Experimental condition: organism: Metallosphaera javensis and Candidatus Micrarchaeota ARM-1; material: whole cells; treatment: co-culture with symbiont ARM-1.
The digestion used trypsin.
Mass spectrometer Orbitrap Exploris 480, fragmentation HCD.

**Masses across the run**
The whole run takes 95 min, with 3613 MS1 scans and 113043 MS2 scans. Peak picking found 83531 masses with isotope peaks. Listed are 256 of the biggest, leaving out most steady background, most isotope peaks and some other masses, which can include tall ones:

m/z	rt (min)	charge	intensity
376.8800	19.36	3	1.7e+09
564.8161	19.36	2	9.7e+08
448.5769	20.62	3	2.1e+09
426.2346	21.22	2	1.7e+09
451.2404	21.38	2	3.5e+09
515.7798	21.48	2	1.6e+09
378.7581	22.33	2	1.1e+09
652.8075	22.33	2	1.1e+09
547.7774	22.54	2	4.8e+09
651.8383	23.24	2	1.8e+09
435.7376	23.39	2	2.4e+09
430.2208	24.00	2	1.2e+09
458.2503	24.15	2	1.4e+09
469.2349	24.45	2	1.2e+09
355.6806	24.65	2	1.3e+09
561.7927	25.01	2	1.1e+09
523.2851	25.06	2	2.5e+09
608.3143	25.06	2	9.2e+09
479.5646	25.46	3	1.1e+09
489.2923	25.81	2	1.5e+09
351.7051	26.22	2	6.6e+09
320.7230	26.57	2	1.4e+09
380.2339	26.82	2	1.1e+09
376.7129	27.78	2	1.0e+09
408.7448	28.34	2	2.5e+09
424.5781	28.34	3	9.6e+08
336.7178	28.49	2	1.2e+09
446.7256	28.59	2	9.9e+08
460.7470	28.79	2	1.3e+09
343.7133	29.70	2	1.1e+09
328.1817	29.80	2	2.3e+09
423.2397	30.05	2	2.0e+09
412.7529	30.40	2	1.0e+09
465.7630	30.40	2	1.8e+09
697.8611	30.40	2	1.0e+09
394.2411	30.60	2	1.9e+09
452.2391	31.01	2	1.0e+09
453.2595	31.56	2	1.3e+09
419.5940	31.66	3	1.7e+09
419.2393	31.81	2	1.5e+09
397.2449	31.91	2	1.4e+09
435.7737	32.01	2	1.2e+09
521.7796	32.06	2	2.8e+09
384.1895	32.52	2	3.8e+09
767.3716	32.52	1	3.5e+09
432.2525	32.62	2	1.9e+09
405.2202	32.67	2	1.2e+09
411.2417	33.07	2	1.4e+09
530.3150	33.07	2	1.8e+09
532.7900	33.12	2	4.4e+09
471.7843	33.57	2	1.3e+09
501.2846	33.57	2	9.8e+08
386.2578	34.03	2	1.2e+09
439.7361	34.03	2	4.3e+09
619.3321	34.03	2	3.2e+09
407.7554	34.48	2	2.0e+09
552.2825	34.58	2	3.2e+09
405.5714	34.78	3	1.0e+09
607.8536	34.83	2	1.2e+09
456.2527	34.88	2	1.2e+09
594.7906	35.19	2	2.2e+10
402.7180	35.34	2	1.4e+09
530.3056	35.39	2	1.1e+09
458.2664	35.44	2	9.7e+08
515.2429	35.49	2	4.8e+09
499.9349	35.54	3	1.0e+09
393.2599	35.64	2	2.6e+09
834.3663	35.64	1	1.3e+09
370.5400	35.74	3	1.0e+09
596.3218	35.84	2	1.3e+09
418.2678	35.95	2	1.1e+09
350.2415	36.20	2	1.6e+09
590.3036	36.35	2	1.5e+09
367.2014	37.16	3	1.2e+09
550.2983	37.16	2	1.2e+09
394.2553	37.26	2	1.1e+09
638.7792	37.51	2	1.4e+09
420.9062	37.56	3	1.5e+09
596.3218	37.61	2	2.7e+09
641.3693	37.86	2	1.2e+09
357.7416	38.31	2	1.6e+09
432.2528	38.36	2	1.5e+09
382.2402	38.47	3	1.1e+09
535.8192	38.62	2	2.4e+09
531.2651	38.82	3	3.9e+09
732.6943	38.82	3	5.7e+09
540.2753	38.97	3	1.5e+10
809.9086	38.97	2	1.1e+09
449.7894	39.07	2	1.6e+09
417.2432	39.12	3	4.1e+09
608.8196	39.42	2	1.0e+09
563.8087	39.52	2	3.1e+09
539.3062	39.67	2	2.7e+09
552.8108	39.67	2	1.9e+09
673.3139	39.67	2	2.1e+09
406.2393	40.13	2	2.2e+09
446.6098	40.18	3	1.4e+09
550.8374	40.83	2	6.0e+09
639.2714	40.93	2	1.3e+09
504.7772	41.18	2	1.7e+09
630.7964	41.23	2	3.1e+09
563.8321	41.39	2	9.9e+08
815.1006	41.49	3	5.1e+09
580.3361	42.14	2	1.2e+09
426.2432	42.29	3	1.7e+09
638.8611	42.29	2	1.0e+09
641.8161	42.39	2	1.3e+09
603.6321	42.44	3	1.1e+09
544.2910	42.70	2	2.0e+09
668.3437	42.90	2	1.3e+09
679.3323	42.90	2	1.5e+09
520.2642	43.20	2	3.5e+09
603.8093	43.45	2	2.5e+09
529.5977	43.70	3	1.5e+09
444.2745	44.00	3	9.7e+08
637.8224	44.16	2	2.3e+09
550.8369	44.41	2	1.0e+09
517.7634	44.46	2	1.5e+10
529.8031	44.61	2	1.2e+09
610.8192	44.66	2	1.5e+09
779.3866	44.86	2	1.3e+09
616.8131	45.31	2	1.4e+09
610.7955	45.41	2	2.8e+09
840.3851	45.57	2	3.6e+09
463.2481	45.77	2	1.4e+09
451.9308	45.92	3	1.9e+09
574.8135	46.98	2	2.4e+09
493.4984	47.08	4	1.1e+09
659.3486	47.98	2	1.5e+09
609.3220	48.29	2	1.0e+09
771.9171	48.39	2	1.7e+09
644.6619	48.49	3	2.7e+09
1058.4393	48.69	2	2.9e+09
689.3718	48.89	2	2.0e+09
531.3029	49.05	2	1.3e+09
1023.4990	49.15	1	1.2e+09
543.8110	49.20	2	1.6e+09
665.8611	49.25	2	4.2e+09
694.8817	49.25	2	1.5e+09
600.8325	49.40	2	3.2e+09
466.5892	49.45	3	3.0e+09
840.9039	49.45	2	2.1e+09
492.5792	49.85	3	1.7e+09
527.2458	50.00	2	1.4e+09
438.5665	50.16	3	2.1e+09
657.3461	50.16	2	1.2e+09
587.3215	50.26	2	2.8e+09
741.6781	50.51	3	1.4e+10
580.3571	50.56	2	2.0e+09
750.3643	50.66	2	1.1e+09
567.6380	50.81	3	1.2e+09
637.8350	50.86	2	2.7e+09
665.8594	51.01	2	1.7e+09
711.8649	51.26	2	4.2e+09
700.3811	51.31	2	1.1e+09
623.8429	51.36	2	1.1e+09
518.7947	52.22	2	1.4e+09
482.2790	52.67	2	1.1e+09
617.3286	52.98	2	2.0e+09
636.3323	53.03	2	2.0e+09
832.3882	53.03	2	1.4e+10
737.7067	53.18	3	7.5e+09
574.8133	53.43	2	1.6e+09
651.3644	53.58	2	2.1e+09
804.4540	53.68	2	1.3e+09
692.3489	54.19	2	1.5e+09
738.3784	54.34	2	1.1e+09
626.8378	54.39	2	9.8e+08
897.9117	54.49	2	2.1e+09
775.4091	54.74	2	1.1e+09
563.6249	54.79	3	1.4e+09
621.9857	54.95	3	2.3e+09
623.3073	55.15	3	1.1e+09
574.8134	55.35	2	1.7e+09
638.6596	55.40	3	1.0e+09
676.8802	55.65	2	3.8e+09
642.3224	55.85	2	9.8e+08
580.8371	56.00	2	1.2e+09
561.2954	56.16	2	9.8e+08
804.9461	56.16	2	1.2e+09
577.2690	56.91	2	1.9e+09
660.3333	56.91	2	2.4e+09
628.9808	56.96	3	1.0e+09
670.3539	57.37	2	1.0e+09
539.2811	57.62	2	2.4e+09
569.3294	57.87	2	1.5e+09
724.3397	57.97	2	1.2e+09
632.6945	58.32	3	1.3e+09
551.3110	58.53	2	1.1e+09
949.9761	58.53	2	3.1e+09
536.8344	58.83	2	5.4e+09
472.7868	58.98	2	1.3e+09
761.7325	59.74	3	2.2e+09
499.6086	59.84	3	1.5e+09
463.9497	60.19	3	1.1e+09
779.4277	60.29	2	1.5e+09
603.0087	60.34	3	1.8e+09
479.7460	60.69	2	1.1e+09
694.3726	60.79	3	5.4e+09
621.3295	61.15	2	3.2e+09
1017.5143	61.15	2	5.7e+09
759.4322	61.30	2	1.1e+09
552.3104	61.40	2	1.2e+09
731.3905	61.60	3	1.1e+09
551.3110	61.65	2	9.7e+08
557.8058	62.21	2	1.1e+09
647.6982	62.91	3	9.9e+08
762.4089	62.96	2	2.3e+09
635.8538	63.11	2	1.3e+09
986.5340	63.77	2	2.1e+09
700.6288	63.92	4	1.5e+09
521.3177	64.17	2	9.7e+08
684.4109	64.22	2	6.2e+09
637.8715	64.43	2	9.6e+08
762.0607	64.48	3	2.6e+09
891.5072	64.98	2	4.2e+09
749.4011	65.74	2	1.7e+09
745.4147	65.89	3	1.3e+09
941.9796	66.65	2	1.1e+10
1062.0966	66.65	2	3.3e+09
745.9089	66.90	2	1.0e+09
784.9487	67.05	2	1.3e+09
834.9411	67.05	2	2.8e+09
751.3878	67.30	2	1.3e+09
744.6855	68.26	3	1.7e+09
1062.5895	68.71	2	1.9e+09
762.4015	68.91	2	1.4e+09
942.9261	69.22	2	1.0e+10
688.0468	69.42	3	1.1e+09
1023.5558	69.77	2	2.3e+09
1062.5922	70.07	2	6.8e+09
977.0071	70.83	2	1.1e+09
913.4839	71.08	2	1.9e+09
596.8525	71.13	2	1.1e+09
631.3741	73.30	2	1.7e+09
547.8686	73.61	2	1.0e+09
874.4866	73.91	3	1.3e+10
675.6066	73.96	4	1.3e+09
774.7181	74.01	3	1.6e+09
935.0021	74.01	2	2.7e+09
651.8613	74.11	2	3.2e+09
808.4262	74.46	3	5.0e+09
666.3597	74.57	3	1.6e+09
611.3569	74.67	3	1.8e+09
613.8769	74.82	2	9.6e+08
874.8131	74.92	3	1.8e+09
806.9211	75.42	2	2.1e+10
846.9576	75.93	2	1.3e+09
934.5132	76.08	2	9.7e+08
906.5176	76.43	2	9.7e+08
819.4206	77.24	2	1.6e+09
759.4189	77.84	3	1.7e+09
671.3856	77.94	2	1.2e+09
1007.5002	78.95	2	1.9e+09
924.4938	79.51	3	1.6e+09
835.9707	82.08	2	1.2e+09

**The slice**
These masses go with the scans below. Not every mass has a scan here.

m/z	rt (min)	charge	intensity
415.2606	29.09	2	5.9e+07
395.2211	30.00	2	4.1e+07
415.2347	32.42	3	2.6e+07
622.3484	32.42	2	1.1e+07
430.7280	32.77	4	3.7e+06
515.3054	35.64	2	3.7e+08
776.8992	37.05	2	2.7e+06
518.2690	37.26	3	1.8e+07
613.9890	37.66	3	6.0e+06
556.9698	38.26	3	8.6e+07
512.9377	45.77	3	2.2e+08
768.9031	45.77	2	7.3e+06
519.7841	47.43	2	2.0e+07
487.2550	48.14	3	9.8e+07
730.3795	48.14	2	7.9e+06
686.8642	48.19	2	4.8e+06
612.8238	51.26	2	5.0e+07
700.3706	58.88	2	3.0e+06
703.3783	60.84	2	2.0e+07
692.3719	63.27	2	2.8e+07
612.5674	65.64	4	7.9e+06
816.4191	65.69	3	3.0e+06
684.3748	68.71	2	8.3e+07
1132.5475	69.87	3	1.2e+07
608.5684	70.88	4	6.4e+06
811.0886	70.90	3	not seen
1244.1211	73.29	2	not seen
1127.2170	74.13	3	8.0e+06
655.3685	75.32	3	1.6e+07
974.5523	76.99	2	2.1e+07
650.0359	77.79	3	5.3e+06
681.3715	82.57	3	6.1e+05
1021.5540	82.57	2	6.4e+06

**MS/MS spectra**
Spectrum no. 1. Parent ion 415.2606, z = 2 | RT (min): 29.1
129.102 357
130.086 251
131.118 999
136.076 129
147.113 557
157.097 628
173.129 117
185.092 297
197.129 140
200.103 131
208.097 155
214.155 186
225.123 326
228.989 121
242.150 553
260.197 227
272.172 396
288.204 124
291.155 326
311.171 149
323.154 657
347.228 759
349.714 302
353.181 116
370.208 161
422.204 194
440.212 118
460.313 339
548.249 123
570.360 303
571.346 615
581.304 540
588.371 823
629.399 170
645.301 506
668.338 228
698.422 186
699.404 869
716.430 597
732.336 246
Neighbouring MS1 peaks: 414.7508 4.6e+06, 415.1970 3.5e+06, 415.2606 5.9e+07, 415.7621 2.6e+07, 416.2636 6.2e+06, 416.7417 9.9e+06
Annotation: y1 +K (147.113), y2 +L (260.197), y3 +S (347.228), y4 +I (460.313), y5 +Q (588.371), y6 +Q (716.430), b2 +LQ (242.150), b3 +Q (370.208), y1-H2O (129.102), y1-NH3 (130.086), y5-H2O (570.360), y5-NH3 (571.346), y6-H2O (698.422), y6-NH3 (699.404), y6-H2O++ (349.714), b2-NH3 (225.123), b3-NH3 (353.181), a2 (214.155)
ID: LQQISLK (confidence 0.99)

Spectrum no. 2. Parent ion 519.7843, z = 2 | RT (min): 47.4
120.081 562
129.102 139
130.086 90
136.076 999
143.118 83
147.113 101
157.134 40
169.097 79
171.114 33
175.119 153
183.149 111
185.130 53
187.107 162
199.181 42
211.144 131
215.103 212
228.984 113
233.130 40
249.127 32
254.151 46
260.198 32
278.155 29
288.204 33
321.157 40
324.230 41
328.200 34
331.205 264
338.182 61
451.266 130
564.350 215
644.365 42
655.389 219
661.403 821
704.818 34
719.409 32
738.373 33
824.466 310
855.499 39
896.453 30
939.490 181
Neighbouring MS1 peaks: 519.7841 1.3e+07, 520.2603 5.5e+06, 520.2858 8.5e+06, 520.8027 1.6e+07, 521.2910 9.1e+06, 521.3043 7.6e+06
Annotation: y1 +R (175.119), y2 +Y (338.182), y3 +I (451.266), y4 +L (564.350), y5 +P (661.403), y5++ (331.205), y6 +Y (824.466), y7 +D (939.490), b2 +VD (215.103), y2-NH3 (321.157), a2 (187.107), internal-PL-CO (183.149), internal-PL (211.144), internal-PLI (324.230), immonium Y (136.076)
ID: VDYPLIYR (confidence 0.99)

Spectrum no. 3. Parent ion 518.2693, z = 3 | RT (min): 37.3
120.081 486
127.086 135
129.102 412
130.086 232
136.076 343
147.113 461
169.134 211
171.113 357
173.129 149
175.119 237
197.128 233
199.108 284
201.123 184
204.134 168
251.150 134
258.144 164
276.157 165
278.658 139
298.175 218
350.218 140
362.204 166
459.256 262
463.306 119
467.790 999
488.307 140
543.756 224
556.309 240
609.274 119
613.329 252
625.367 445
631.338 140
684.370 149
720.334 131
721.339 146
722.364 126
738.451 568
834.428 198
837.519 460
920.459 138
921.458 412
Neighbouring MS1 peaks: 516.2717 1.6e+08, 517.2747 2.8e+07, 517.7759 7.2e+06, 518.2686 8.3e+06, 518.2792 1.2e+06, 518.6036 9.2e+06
Annotation: y1 +K (147.113), y2 +G (204.134), y4 +GT (362.204), y5 +P (459.256), y6 +P (556.309), y6++ (278.658), y7 +G (613.329), y8 +A (684.370), b6 (722.364), y1-H2O (129.102), y1-NH3 (130.086), immonium F (120.081)
ID: NM[+15.9949]PHLLFAGPPGTGK (confidence 0.99)

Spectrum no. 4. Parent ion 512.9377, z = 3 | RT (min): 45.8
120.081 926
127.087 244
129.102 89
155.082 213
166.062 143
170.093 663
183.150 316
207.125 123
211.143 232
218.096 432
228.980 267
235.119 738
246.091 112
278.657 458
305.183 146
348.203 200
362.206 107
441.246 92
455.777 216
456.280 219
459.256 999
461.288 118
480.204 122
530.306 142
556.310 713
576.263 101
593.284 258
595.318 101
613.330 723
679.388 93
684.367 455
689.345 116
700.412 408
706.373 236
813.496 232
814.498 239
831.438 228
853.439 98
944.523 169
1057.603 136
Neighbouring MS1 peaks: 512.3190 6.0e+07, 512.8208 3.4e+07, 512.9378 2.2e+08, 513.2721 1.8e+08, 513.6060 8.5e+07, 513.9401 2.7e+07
Compared with scan 3, the neutral mass is about 15.99 Da lighter. Shared peaks include scan 3's y4, y5, y6, y6++, y7 and y8. Moved by the same mass: that scan's b6 to 706.373.
Annotation: y3 +TGK (305.183), y4 +G (362.206), y5 +P (459.256), y6 +P (556.310), y6++ (278.657), y7 +G (613.330), y8 +A (684.367), y9 +F (831.438), y10 +L (944.523), y11 +L (1057.603), b2 +NM (246.091), b4 +PH (480.204), b5 +L (593.284), b6 +L (706.373), b7 +F (853.439), y1-H2O (129.102), y5-H2O (441.246), y7-H2O (595.318), b5-NH3 (576.263), b6-NH3 (689.345), a2 (218.096), internal-GP-CO (127.087), internal-GP (155.082), internal-PH-CO (207.125), internal-PH (235.119), internal-PHL (348.203), internal-PHLL (461.288), internal-PHLLFA (679.388), immonium F (120.081)
ID: NMPHLLFAGPPGTGK (confidence 0.99)

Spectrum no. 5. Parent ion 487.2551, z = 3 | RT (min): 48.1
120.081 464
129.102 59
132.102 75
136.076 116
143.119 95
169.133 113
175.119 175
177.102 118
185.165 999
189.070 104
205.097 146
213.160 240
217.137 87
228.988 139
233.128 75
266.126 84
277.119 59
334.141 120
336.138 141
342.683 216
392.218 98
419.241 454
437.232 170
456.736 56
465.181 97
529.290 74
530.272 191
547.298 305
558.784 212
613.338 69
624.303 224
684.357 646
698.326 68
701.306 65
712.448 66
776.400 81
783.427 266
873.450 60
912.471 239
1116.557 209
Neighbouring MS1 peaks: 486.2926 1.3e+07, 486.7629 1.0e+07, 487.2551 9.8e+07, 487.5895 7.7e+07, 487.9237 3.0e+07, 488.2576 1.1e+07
Annotation: y1 +R (175.119), y3 +PF (419.241), y4 +Q (547.298), y5 +H (684.357), y5++ (342.683), y6 +V (783.427), y6++ (392.218), y7 +E (912.471), y7++ (456.736), y8++ +F (530.272), y9 +G (1116.557), y9++ (558.784), y10++ +M (624.303), b2 +VI (213.160), b7 (776.400), y4-H2O (529.290), a2 (185.165), internal-GF-CO (177.102), internal-MG (189.070), internal-GF (205.097), internal-HQ (266.126), internal-FE (277.119), internal-GFE (334.141), internal-MGF (336.138), internal-MGFE (465.181), immonium F (120.081)
ID: VIMGFEVHQPFR (confidence 0.99)

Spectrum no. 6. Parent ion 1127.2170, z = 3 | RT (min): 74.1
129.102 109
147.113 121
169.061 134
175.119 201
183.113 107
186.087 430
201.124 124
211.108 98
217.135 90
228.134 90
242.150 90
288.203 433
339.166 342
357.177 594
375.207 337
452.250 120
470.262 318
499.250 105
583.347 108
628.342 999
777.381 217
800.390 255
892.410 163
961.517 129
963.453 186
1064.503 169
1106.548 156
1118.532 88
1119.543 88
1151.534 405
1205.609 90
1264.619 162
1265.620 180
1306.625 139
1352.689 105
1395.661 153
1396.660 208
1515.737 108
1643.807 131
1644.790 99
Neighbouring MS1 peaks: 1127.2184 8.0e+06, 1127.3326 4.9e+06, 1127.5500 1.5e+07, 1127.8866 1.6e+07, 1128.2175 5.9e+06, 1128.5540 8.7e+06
Annotation: y1 +R (175.119), y2 +I (288.203), y5 +PQD (628.342), y7 +GD (800.390), y8 +Y (963.453), y9 +T (1064.503), y10 +S (1151.534), y11 +I (1264.619), y12 +M (1395.661), b3 +EVQ (357.177), b4 +I (470.262), b5 +I (583.347), b2-H2O (211.108), b3-H2O (339.166), b4-H2O (452.250), b21-NH3++ (1106.548), a2 (201.124), internal-VQ (228.134), internal-QI (242.150), y11 13C (1265.620), y12 13C (1396.660)
ID: EVQIIADPDVEKDFGTGAVMISTYGDPQDIR (confidence 0.90)

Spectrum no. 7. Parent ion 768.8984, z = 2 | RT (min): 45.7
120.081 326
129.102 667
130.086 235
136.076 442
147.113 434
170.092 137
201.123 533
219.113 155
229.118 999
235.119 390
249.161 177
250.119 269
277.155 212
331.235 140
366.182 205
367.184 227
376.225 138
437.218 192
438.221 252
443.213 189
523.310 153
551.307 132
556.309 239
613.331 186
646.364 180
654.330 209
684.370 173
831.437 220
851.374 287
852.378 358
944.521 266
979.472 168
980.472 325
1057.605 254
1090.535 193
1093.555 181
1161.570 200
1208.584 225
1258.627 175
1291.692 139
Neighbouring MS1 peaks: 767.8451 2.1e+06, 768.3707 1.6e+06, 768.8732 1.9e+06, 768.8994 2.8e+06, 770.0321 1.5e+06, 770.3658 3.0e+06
Same neutral mass as scan 4, at another charge and at about the same time. Recurring here: that scan's y6, y7, y8, y9, y10 and y11.
Annotation: y1 +K (147.113), y6 (556.309), y7 +G (613.331), y8 +A (684.370), y9 +F (831.437), y10 +L (944.521), y11 +L (1057.605), y13++ +PH (646.364), y1-H2O (129.102), y1-NH3 (130.086), immonium F (120.081)
ID: NMPHLLFAGPPGTGK (confidence 0.90)

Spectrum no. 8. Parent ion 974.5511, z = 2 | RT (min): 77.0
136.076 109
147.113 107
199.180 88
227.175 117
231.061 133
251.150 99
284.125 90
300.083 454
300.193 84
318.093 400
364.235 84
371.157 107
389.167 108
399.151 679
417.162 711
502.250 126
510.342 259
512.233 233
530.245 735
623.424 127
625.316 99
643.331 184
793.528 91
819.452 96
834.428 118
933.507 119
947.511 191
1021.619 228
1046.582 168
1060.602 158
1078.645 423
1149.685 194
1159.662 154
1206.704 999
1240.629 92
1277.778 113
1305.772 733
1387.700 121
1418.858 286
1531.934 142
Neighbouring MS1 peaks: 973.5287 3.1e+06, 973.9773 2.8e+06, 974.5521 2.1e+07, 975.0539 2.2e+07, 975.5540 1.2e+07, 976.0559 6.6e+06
Annotation: y1 +K (147.113), y4 +HLL (510.342), y5 +L (623.424), y7 +GL (793.528), y9 +PM (1021.619), y10 +G (1078.645), y11 +A (1149.685), y12 +G (1206.704), y13 +V (1305.772), y14 +I (1418.858), y15 +L (1531.934), b2 +DD (231.061), b3 +S (318.093), b4 +V (417.162), b5 +L (530.245), b6 +I (643.331), b3-H2O (300.083), b4-H2O (399.151), b5-H2O (512.233), b6-H2O (625.316), a4 (389.167), a5 (502.250), internal-LI-CO (199.180), internal-LI (227.175), internal-LH (251.150), internal-SVL (300.193), internal-LLH (364.235)
ID: DDSVLIVGAGPMGLLHLLK (confidence 0.99)

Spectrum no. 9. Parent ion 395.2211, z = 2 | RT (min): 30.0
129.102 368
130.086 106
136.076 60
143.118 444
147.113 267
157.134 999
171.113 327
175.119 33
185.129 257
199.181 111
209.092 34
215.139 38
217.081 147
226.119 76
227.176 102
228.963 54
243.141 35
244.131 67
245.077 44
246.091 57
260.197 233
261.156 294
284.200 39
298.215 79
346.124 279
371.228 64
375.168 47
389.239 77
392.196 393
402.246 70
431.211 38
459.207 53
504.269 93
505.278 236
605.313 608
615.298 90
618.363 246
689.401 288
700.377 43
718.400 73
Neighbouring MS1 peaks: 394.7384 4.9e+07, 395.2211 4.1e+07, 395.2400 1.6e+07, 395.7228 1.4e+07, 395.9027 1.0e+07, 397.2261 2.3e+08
Annotation: y1 +K (147.113), y2 +L (260.197), y3 +E (389.239), y4 +D (504.269), y5 +T (605.313), y6 +I (718.400), b2 +AI (185.129), y1-H2O (129.102), y1-NH3 (130.086), y3-H2O (371.228), a2 (157.134), internal-IT (215.139), internal-TD (217.081), internal-DE (245.077), internal-TDE (346.124), internal-ITDE (459.207)
ID: AITDELK (confidence 0.98)

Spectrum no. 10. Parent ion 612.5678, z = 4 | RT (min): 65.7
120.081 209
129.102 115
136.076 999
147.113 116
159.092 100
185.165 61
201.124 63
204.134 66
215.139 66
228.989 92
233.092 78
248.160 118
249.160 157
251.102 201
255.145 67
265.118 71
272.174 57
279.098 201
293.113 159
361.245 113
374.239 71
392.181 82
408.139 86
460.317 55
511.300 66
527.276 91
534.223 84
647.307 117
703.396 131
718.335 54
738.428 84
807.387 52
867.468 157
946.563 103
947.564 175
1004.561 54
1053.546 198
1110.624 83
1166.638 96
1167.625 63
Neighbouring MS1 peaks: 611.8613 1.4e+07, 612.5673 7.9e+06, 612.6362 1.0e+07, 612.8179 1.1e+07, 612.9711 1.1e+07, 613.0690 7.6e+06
Annotation: y1 +K (147.113), y2 +T (248.160), y3 +L (361.245), y4 +V (460.317), y6 +NE (703.396), y9 +STL (1004.561), b4 (534.223), b5 +L (647.307), b6 +A (718.335), y1-H2O (129.102), b14-H2O++ (807.387), immonium F (120.081)
ID: KM[+15.9949]EELANFLDHVSTLNEVLTK (confidence 0.90)

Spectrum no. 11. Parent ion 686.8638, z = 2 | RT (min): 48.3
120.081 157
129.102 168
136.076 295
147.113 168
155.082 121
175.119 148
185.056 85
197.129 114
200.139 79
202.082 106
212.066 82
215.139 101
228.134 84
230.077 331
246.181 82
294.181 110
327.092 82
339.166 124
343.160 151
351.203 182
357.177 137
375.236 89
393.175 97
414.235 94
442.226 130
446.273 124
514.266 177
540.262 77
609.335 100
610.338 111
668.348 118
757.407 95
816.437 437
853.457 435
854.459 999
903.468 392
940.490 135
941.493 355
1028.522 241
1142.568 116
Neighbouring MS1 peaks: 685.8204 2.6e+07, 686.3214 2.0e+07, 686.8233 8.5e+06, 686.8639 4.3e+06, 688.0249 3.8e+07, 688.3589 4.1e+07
Annotation: y1 +R (175.119), y7 (816.437), y8 +S (903.468), b3 +ELN (357.177), b3-H2O (339.166), b5-NH3 (540.262), a2 (215.139), immonium Y (136.076)
ID: ELNISPPAVNYR (confidence 0.90)

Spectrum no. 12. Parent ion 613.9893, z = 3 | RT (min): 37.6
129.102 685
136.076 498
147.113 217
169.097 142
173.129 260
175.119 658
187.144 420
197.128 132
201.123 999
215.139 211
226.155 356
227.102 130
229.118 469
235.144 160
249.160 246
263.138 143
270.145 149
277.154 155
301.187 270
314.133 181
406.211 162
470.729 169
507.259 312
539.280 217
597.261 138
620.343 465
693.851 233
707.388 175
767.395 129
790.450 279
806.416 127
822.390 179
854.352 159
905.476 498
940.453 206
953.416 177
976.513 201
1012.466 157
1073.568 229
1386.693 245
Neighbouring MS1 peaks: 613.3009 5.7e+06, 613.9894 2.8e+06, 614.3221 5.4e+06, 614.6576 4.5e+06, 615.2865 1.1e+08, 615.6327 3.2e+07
Annotation: y1 +K (147.113), y3 +C[+57.0215]V (406.211), y4 +T (507.259), y5 +L (620.343), y7 +GI (790.450), y8 +N[+0.9840] (905.476), y9 +A (976.513), y10 +P (1073.568), y13 +PES (1386.693), y13++ (693.851), b2 +VE (229.118), b7 (767.395), y1-H2O (129.102), a2 (201.123), internal-PA (169.097), internal-LT-CO (187.144), internal-LT-H2O (197.128), internal-LT (215.139), internal-PK (226.155), internal-EP (227.102), internal-PES (314.133), internal-PKPES (539.280)
ID: VEPKPESPAN[+0.9840]GILTC[+57.0215]VK (confidence 0.99)

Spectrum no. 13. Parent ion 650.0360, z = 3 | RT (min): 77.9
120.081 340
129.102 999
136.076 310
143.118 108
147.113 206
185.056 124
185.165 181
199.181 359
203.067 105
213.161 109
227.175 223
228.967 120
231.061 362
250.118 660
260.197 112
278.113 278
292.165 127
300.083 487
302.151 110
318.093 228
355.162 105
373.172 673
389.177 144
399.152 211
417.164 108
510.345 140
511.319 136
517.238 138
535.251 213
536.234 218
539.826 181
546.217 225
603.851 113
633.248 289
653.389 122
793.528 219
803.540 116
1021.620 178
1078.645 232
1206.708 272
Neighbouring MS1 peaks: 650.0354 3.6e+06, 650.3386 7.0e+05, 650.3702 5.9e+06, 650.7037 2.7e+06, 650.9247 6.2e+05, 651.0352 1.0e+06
Same neutral mass as scan 8, at another charge. Shared peaks include that scan's b3, b4, y1, y4, y7, y9, y10 and y12.
Annotation: y1 +K (147.113), y2 +L (260.197), y4 +HL (510.345), y7 +GLL (793.528), y9 +PM (1021.620), y9++ (511.319), y10 +G (1078.645), y10++ (539.826), y12 +GA (1206.708), y12++ (603.851), y13++ +V (653.389), b2 +DD (231.061), b3 +S (318.093), b4 +V (417.164), y1-H2O (129.102), b3-H2O (300.083), b4-H2O (399.152), a2 (203.067), internal-MGL (302.151)
ID: DDSVLIVGAGPMGLLHLLK (confidence 0.99)

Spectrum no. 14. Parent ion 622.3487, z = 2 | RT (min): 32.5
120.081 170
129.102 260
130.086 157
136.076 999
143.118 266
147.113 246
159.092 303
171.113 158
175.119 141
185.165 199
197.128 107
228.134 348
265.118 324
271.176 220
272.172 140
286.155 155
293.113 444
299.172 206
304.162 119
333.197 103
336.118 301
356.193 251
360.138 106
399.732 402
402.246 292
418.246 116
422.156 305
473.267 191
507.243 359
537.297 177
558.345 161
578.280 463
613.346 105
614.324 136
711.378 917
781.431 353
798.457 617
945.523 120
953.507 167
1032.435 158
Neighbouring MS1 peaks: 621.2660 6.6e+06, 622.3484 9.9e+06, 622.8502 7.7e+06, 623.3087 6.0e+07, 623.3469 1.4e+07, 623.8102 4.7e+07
Annotation: y1 +R (175.119), y2 +P (272.172), y7 (798.457), y7++ (399.732), y8 +F (945.523), y8++ (473.267), y10++ +GA (537.297), b2 +GL (171.113), b3 +G (228.134), b4 +A (299.172), y7-NH3 (781.431), b8-H2O (711.378), a2 (143.118), a4 (271.176), precursor-H2O++ (613.346), immonium F (120.081)
ID: GLGAFPSVSRPR (confidence 0.99)

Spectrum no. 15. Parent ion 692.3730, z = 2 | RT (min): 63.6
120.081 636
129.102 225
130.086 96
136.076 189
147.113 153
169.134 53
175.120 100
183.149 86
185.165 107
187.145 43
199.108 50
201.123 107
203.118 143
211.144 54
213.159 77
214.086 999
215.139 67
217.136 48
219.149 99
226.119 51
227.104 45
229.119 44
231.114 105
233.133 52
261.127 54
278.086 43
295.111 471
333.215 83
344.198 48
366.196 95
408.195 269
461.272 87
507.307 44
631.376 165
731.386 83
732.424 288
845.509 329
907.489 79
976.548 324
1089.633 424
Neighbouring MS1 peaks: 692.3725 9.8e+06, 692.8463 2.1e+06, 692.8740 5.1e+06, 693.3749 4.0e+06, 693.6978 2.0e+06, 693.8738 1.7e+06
Annotation: y1 +K (147.113), y3 +SV (333.215), y4 +Q (461.272), y6 +GL (631.376), y7 +T (732.424), y8 +L (845.509), y9 +M (976.548), y10 +L (1089.633), b2 +FM[+15.9949] (295.111), b3 +L (408.195), y1-H2O (129.102), y1-NH3 (130.086), b2-CH4SO (231.114), b3-CH4SO (344.198), internal-LT-CO (187.145), internal-LT (215.139), internal-M[+15.9949]L-CO (233.133), internal-M[+15.9949]L (261.127), immonium F (120.081)
ID: FM[+15.9949]LMLTGLQSVK (confidence 0.99)

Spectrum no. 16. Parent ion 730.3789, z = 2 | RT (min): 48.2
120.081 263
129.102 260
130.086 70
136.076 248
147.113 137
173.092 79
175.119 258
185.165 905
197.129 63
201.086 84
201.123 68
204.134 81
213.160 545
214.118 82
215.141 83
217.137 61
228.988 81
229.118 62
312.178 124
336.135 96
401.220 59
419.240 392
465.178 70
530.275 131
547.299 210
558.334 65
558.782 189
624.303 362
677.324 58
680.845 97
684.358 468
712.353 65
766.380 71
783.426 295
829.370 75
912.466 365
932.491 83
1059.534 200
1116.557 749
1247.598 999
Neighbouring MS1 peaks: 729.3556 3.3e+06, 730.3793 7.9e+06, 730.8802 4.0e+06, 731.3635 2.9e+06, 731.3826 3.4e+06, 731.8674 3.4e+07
Same neutral mass as scan 5, at another charge and at about the same time. Shared peaks include that scan's y4, y5, y6, y7, y8++, y9, y9++ and y10++.
Annotation: y1 +R (175.119), y3 +PF (419.240), y4 +Q (547.299), y5 +H (684.358), y6 +V (783.426), y7 +E (912.466), y8 +F (1059.534), y8++ (530.275), y9 +G (1116.557), y9++ (558.782), y10 +M (1247.598), y10++ (624.303), y11++ +I (680.845), b2 +VI (213.160), b4 +MG (401.220), a2 (185.165), internal-EV-CO (201.123), internal-EV (229.118), internal-MGF (336.135), internal-MGFE (465.178), immonium F (120.081)
ID: VIMGFEVHQPFR (confidence 0.99)

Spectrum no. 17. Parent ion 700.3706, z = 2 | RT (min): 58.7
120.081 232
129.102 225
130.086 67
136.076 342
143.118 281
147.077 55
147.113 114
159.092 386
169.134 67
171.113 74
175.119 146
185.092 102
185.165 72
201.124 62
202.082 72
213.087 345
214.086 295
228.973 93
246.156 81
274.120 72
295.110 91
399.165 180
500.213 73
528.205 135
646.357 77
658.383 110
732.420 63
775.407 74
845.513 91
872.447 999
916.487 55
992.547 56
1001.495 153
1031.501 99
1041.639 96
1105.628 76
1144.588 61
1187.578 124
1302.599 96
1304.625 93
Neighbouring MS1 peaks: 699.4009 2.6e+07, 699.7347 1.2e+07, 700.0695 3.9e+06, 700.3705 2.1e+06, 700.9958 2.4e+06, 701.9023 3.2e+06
Against scan 15, the neutral mass is about 16.00 Da heavier. Shared peaks include scan 15's b2, y1, y7 and y8. Shifted by that mass: scan 15's y9 to 992.547, y10 to 1105.628.
Annotation: y1 +K (147.113), y7 (732.420), y8 +L (845.513), y9 +M[+15.9949] (992.547), y10 +L (1105.628), b2 +FM[+15.9949] (295.110), y1-H2O (129.102), y1-NH3 (130.086), immonium F (120.081)
ID: FM[+15.9949]LM[+15.9949]LTGLQSVK (confidence 0.90)

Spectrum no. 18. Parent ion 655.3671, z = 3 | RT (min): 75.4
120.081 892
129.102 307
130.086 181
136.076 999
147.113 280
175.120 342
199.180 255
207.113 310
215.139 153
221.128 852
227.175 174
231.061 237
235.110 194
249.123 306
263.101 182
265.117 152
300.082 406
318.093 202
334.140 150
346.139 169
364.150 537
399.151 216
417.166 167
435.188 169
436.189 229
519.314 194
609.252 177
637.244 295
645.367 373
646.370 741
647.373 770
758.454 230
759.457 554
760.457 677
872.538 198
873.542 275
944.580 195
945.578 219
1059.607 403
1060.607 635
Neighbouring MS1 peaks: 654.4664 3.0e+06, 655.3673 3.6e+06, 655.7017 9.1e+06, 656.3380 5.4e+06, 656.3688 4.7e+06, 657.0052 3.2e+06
Compared with scan 8, this peptide measures about 15.99 Da heavier. Recurring here: that scan's b2, b3, b4 and y1.
Annotation: y1 +K (147.113), y9++ (519.314), b2 +DD (231.061), b3 +S (318.093), b4 +V (417.166), y1-H2O (129.102), y1-NH3 (130.086), b3-H2O (300.082), b4-H2O (399.151)
ID: DDSVLIVGAGPM[+15.9949]GLLHLLK (confidence 0.90)

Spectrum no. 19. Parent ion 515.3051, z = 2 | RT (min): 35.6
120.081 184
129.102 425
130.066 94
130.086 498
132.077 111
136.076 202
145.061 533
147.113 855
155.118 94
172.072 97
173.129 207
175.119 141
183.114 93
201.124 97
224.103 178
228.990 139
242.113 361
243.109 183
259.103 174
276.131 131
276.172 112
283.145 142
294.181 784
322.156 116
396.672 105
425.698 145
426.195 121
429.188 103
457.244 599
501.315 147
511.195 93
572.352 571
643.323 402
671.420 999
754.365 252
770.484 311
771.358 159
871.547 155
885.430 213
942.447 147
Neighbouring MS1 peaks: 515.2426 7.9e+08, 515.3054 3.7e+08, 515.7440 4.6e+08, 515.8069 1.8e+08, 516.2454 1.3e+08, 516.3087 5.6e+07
Annotation: y1 +R (175.119), y4 +NVL (501.315), y5 +A (572.352), y6 +V (671.420), y7 +V (770.484), b3-H2O (242.113)
ID: ASTVVANVLR (confidence 0.99)

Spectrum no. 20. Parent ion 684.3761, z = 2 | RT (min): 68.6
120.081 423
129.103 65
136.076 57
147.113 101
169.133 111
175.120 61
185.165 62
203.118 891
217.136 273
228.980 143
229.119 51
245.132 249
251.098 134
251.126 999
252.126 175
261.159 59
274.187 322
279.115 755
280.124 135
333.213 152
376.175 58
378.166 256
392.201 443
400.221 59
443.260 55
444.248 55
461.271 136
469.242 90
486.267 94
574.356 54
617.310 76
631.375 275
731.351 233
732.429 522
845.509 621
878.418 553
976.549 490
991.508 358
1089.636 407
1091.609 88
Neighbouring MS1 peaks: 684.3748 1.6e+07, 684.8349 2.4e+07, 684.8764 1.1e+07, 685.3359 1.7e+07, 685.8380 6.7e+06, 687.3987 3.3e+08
Relative to scan 15, the neutral mass is about 15.99 Da lighter. Shared peaks include that scan's y1, y3, y4, y6, y7, y8, y9 and y10. Moved by the same mass: that scan's b2 to 279.115, b3 to 392.201.
Annotation: y1 +K (147.113), y3 +SV (333.213), y4 +Q (461.271), y5 +L (574.356), y6 +G (631.375), y7 +T (732.429), y8 +L (845.509), y9 +M (976.549), y10 +L (1089.636), b2 +FM (279.115), b3 +L (392.201), y1-H2O (129.103), y4-H2O (443.260), y4-NH3 (444.248), internal-ML-CO (217.136), internal-ML (245.132), internal-MLM (376.175), internal-TGLQ (400.221), immonium F (120.081)
ID: FMLMLTGLQSVK (confidence 0.99)

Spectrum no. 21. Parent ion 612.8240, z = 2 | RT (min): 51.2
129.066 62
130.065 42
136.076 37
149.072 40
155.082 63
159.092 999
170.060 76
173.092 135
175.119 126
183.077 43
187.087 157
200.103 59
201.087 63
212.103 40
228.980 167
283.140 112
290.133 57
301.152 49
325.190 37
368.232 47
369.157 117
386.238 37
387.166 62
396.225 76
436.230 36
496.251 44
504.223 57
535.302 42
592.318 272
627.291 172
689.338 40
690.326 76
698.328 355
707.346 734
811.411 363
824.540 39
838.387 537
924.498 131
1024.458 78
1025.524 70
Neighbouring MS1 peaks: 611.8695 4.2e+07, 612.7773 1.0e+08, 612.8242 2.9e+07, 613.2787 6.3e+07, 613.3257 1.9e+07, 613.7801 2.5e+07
Annotation: y1 +R (175.119), y5 (627.291), y6 +A (698.328), y7 +L (811.411), y8 +L (924.498), b2 +AG (129.066), b3 +A (200.103), b4 +T (301.152), b4-H2O (283.140), b5-H2O (396.225), immonium Y (136.076)
ID: AGATLLAM[+15.9949]AYAR (confidence 0.99)

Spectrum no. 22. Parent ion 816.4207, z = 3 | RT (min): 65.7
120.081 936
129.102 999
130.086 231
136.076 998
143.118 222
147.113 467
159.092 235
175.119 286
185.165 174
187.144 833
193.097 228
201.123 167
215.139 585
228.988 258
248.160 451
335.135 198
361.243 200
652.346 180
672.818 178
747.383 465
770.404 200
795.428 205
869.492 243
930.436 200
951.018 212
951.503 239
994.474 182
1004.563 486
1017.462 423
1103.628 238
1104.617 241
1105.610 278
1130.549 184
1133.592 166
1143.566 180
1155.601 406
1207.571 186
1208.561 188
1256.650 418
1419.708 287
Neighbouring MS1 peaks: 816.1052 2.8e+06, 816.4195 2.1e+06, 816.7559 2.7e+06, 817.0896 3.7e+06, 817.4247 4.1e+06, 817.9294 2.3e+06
Same neutral mass as scan 10, at another charge and at about the same time. The peaks in common include that scan's y1, y2, y3 and y9.
Annotation: y1 +K (147.113), y2 +T (248.160), y3 +L (361.243), y9 (1004.563), y10 +V (1103.628), b10 (1207.571), b11++ +H (672.818), b17++ (994.474), y1-H2O (129.102), y1-NH3 (130.086), b10-CH4SO (1143.566), immonium F (120.081)
ID: KM[+15.9949]EELANFLDHVSTLNEVLTK (confidence 0.90)

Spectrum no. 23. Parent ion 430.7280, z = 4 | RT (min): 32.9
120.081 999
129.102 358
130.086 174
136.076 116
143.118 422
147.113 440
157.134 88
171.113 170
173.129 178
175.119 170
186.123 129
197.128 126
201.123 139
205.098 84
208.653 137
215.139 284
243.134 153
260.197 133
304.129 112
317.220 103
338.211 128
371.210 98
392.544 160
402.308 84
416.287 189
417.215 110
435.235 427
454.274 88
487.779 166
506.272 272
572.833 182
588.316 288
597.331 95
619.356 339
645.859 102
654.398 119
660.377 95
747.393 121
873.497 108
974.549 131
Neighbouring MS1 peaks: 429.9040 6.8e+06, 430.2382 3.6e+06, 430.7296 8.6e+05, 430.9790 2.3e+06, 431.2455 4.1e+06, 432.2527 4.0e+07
Annotation: y1 +R (175.119), y3++ +IK (208.653), y9++ (597.331), y10++ +P (645.859), y9-H2O++ (588.316), a2 (186.123), immonium Y (136.076)
ID: NVESPEEVYK[+14.0157]DIKR (confidence 0.15) / NVESPEEVYKD[+14.0157]IKR (confidence 0.10) / NVESPEEVYKDIK[+14.0157]R (confidence 0.05)

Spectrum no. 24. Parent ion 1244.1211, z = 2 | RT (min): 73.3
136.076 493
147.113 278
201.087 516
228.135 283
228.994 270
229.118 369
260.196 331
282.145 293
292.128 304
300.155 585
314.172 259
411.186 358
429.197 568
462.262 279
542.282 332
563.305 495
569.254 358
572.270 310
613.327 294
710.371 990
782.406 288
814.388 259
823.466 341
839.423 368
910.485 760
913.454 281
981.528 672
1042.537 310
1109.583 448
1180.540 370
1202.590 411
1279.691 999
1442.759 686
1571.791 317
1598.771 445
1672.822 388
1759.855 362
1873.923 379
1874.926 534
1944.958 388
Annotation: y1 +K (147.113), y2 +L (260.196), y4 +SD (462.262), y5 +T (563.305), y6 +F (710.371), y7 +I (823.466), y8 +S (910.485), y9 +A (981.528), y10 +Q (1109.583), y12 +GL (1279.691), y13 +Y (1442.759), y14 +E (1571.791), y15 +T (1672.822), y16 +S (1759.855), y17 +N (1873.923), y18 +A (1944.958), b2 +EA (201.087), b3 +V (300.155), b4 +E (429.197), b5 +L (542.282), b6 +A (613.327), b8 +NS (814.388), b3-H2O (282.145), b4-H2O (411.186), internal-VE (229.118), internal-ELA (314.172), immonium Y (136.076), y17 13C (1874.926)
ID: EAVELANSTEYGLQASIFTSDLK with an M+1 precursor (confidence 0.99)

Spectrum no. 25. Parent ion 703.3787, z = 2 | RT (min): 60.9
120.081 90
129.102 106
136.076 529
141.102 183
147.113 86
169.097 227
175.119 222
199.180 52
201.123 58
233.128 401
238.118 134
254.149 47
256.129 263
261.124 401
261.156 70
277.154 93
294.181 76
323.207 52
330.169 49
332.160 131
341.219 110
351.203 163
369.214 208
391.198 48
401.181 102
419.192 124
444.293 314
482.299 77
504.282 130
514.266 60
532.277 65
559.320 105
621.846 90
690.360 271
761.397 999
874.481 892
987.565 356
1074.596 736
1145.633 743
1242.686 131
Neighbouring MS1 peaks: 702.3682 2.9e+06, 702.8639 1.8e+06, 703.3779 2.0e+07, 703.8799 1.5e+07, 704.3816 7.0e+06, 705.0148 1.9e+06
Annotation: y1 +R (175.119), y4 +AVV (444.293), y5 +D (559.320), y6 +M (690.360), y7 +A (761.397), y8 +I (874.481), y9 +L (987.565), y10 +S (1074.596), y11 +A (1145.633), y12 +P (1242.686), y12++ (621.846), b2 +YP (261.124), b3 +A (332.160), b4 +S (419.192), b5 +L (532.277), b4-H2O (401.181), b5-H2O (514.266), a2 (233.128), a4 (391.198), a5 (504.282), internal-PA-CO (141.102), internal-PA (169.097), internal-SL (201.123), internal-PAS-H2O (238.118), internal-PAS (256.129), internal-PASL (369.214), internal-PASLI (482.299), immonium Y (136.076)
ID: YPASLIAMDAVVR (confidence 0.99)

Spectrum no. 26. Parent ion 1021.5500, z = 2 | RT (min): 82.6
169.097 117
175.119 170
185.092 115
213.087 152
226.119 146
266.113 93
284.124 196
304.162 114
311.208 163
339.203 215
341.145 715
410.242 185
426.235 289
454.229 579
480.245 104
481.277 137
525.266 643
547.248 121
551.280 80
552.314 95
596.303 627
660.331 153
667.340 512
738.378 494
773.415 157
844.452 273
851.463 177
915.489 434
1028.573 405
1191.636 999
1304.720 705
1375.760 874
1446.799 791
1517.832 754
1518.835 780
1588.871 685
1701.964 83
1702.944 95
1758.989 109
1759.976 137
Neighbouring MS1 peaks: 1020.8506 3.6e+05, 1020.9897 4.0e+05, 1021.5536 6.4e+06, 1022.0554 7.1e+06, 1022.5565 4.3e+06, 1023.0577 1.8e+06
Annotation: y1 +R (175.119), y2 +E (304.162), y4 +NE (547.248), y5 +L (660.331), y6 +L (773.415), y7 +A (844.452), y8 +A (915.489), y9 +I (1028.573), y10 +Y (1191.636), y11 +I (1304.720), y12 +A (1375.760), y13 +A (1446.799), y14 +A (1517.832), y15 +A (1588.871), y16 +L (1701.964), y17 +G (1758.989), b2 +DP (213.087), b3 +A (284.124), b4 +G (341.145), b5 +L (454.229), b6 +A (525.266), b7 +A (596.303), b8 +A (667.340), b9 +A (738.378), b10 +I (851.463), b3-H2O (266.113), a2 (185.092), a5 (426.235), internal-PA (169.097), internal-PAG (226.119), internal-PAGL (339.203), internal-PAGLA (410.242), internal-PAGLAA (481.277), y14 13C (1518.835)
ID: DPAGLAAAAIYIAALLNEER (confidence 0.99)

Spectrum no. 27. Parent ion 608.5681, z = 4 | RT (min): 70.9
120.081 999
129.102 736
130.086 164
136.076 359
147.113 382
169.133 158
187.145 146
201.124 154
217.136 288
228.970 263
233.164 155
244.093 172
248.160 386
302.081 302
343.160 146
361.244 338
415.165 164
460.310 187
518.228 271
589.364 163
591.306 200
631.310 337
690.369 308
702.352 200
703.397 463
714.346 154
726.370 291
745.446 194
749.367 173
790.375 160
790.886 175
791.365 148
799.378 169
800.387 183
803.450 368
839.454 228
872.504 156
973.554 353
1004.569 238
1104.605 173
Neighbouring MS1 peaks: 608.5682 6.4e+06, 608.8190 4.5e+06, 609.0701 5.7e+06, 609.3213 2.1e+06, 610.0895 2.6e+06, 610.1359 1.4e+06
Relative to scan 22, this peptide measures about 16.00 Da lighter. The peaks in common include that scan's y1, y2, y3 and y9.
Annotation: y1 +K (147.113), y2 +T (248.160), y3 +L (361.244), y4 +V (460.310), y5 +E (589.364), y6 +N (703.397), y9 +STL (1004.569), b4 (518.228), b5 +L (631.310), b6 +A (702.352), b12++ (714.346), y1-H2O (129.102), y1-NH3 (130.086), b6-NH3++ (343.160), b7-NH3 (799.378), b13-NH3++ (749.367), internal-NE (244.093), immonium F (120.081)
ID: KMEELANFLDHVSTLNEVLTK (confidence 0.99)

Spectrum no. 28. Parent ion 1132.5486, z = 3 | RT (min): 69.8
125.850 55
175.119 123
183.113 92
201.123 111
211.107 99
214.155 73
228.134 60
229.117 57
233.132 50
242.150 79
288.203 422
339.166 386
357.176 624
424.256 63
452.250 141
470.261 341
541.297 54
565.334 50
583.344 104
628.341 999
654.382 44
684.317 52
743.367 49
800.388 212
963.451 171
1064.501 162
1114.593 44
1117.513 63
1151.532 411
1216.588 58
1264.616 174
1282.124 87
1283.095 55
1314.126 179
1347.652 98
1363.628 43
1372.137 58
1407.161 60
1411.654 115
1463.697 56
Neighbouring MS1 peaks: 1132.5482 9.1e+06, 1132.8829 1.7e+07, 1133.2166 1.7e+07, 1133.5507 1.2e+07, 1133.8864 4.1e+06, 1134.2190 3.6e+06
Against scan 6, the neutral mass is about 15.99 Da heavier. Shared peaks include that scan's y1, y2, y5, y7, y8, y9, y10 and y11. Shifted by that mass: that scan's y12 to 1411.654.
Annotation: y1 +R (175.119), y2 +I (288.203), y5 +PQD (628.341), y6 +D (743.367), y7 +G (800.388), y8 +Y (963.451), y9 +T (1064.501), y10 +S (1151.532), y11 +I (1264.616), y12 +M[+15.9949] (1411.654), y24++ (1314.126), y26++ +AD (1407.161), y27++ +I (1463.697), b2 +EV (229.117), b3 +Q (357.176), b4 +I (470.261), b5 +I (583.344), b6 +A (654.382), y12-CH4SO (1347.652), y24-CH4SO++ (1282.124), b2-H2O (211.107), b3-H2O (339.166), b4-H2O (452.250), b5-H2O (565.334), a2 (201.123), internal-QI-CO (214.155), internal-VQ (228.134), internal-QI (242.150), internal-PDVEKD (684.317)
ID: EVQIIADPDVEKDFGTGAVM[+15.9949]ISTYGDPQDIR (confidence 0.99)

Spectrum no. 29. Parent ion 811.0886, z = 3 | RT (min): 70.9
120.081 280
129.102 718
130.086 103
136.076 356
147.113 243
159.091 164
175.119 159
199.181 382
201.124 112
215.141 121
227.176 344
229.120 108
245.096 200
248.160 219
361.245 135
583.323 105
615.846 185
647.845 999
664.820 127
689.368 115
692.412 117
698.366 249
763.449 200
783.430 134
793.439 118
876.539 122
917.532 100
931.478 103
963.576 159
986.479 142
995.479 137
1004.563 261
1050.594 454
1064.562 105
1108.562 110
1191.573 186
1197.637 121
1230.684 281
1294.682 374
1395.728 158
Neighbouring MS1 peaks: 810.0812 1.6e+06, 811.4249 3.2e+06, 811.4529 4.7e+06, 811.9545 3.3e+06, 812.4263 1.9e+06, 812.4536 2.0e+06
The same neutral mass as scan 27, at another charge and at about the same time. Recurring here: scan 27's y1, y2, y3 and y9.
Annotation: y1 +K (147.113), y2 +T (248.160), y3 +L (361.245), y8 (917.532), y9 +S (1004.563), b10 (1191.573), b11++ +H (664.820), b17++ (986.479), y1-H2O (129.102), y1-NH3 (130.086), immonium F (120.081)
ID: KMEELANFLDHVSTLNEVLTK (confidence 0.90)

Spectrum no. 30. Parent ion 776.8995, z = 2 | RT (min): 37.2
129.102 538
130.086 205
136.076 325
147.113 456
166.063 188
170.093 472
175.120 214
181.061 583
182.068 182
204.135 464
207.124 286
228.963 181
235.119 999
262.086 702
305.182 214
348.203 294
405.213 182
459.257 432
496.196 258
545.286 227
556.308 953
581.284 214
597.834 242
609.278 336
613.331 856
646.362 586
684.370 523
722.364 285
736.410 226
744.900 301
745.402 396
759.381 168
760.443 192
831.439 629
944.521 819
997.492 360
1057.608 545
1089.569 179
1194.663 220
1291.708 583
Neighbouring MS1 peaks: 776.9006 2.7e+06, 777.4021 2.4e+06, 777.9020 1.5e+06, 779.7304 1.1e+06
The same neutral mass as scan 3, in a different charge state and at about the same time. Shared peaks include scan 3's b6, y1, y2, y5, y6, y7 and y8.
Annotation: y1 +K (147.113), y2 +G (204.135), y3 +T (305.182), y5 +PG (459.257), y6 +P (556.308), y7 +G (613.331), y8 +A (684.370), y9 +F (831.439), y10 +L (944.521), y11 +L (1057.608), y12 +H (1194.663), y12++ (597.834), y13 +P (1291.708), y13++ (646.362), b2 +NM[+15.9949] (262.086), b4 +PH (496.196), b5 +L (609.278), b6 +L (722.364), b9 +FAG (997.492), y1-H2O (129.102), y1-NH3 (130.086), b5-CH4SO (545.286), a5 (581.284), precursor-CH4SO++ (744.900), internal-PH-CO (207.124), internal-PH (235.119), internal-PHL (348.203), precursor-CH4SO++ 13C (745.402)
ID: NM[+15.9949]PHLLFAGPPGTGK (confidence 0.99)

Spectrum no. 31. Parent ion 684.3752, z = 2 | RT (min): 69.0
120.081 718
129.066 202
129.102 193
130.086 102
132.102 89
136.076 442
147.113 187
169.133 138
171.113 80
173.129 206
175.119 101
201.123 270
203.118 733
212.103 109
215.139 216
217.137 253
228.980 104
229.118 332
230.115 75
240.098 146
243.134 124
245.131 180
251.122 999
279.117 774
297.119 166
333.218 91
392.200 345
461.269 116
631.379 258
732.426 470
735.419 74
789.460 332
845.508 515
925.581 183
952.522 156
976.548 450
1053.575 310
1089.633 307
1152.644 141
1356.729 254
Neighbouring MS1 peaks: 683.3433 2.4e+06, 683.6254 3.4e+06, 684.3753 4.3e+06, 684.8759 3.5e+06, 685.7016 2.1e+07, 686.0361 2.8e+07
The same precursor as scan 20 and at about the same time. The peaks in common include that scan's b3, y1, y4, y6, y7, y8, y9 and y10.
Annotation: y1 +K (147.113), y4 +QSV (461.269), y6 +GL (631.379), y7 +T (732.426), y8 +L (845.508), y9 +M (976.548), y10 +L (1089.633), b2 +FM (279.117), b3 +L (392.200), y1-H2O (129.102), y1-NH3 (130.086), a2 (251.122), internal-GL (171.113), internal-LT (215.139), internal-ML-CO (217.137), internal-ML (245.131), immonium F (120.081)
ID: FMLMLTGLQSVK (confidence 0.99)

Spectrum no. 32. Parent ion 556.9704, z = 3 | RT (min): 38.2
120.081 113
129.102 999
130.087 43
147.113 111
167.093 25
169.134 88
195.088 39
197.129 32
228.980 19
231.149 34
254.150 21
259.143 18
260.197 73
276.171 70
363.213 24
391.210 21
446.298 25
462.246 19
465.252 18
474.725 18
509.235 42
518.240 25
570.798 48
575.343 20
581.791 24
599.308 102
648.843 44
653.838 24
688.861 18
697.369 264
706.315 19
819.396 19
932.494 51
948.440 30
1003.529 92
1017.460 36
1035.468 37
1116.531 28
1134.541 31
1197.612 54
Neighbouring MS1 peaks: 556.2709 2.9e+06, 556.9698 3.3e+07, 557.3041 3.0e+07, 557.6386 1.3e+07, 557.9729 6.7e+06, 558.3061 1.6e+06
Annotation: -
ID: no peptide assigned

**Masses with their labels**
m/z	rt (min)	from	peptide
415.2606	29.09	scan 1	LQQISLK
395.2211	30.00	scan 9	AITDELK
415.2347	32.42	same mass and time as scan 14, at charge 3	GLGAFPSVSRPR
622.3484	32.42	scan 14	GLGAFPSVSRPR
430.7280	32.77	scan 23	NVESPEEVYK[+14.0157]DIKR (only a guess)
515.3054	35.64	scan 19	ASTVVANVLR
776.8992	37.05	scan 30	NM[+15.9949]PHLLFAGPPGTGK
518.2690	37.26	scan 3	NM[+15.9949]PHLLFAGPPGTGK
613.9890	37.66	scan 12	VEPKPESPAN[+0.9840]GILTC[+57.0215]VK
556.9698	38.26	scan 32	unassigned
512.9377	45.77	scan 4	NMPHLLFAGPPGTGK
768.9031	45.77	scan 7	NMPHLLFAGPPGTGK
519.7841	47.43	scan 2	VDYPLIYR
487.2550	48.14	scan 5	VIMGFEVHQPFR
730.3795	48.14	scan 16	VIMGFEVHQPFR
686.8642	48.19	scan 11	ELNISPPAVNYR
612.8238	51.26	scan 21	AGATLLAM[+15.9949]AYAR
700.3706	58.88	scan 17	FM[+15.9949]LM[+15.9949]LTGLQSVK
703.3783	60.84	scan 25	YPASLIAMDAVVR
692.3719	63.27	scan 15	FM[+15.9949]LMLTGLQSVK
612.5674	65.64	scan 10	KM[+15.9949]EELANFLDHVSTLNEVLTK
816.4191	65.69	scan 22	KM[+15.9949]EELANFLDHVSTLNEVLTK
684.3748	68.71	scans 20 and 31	FMLMLTGLQSVK
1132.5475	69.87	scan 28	EVQIIADPDVEKDFGTGAVM[+15.9949]ISTYGDPQDIR
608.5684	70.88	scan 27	KMEELANFLDHVSTLNEVLTK
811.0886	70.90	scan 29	KMEELANFLDHVSTLNEVLTK
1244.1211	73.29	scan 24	EAVELANSTEYGLQASIFTSDLK with an M+1 precursor
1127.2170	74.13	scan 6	EVQIIADPDVEKDFGTGAVMISTYGDPQDIR
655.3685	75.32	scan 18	DDSVLIVGAGPM[+15.9949]GLLHLLK
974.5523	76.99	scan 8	DDSVLIVGAGPMGLLHLLK
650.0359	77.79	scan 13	DDSVLIVGAGPMGLLHLLK
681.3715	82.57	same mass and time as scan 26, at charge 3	DPAGLAAAAIYIAALLNEER
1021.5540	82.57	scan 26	DPAGLAAAAIYIAALLNEER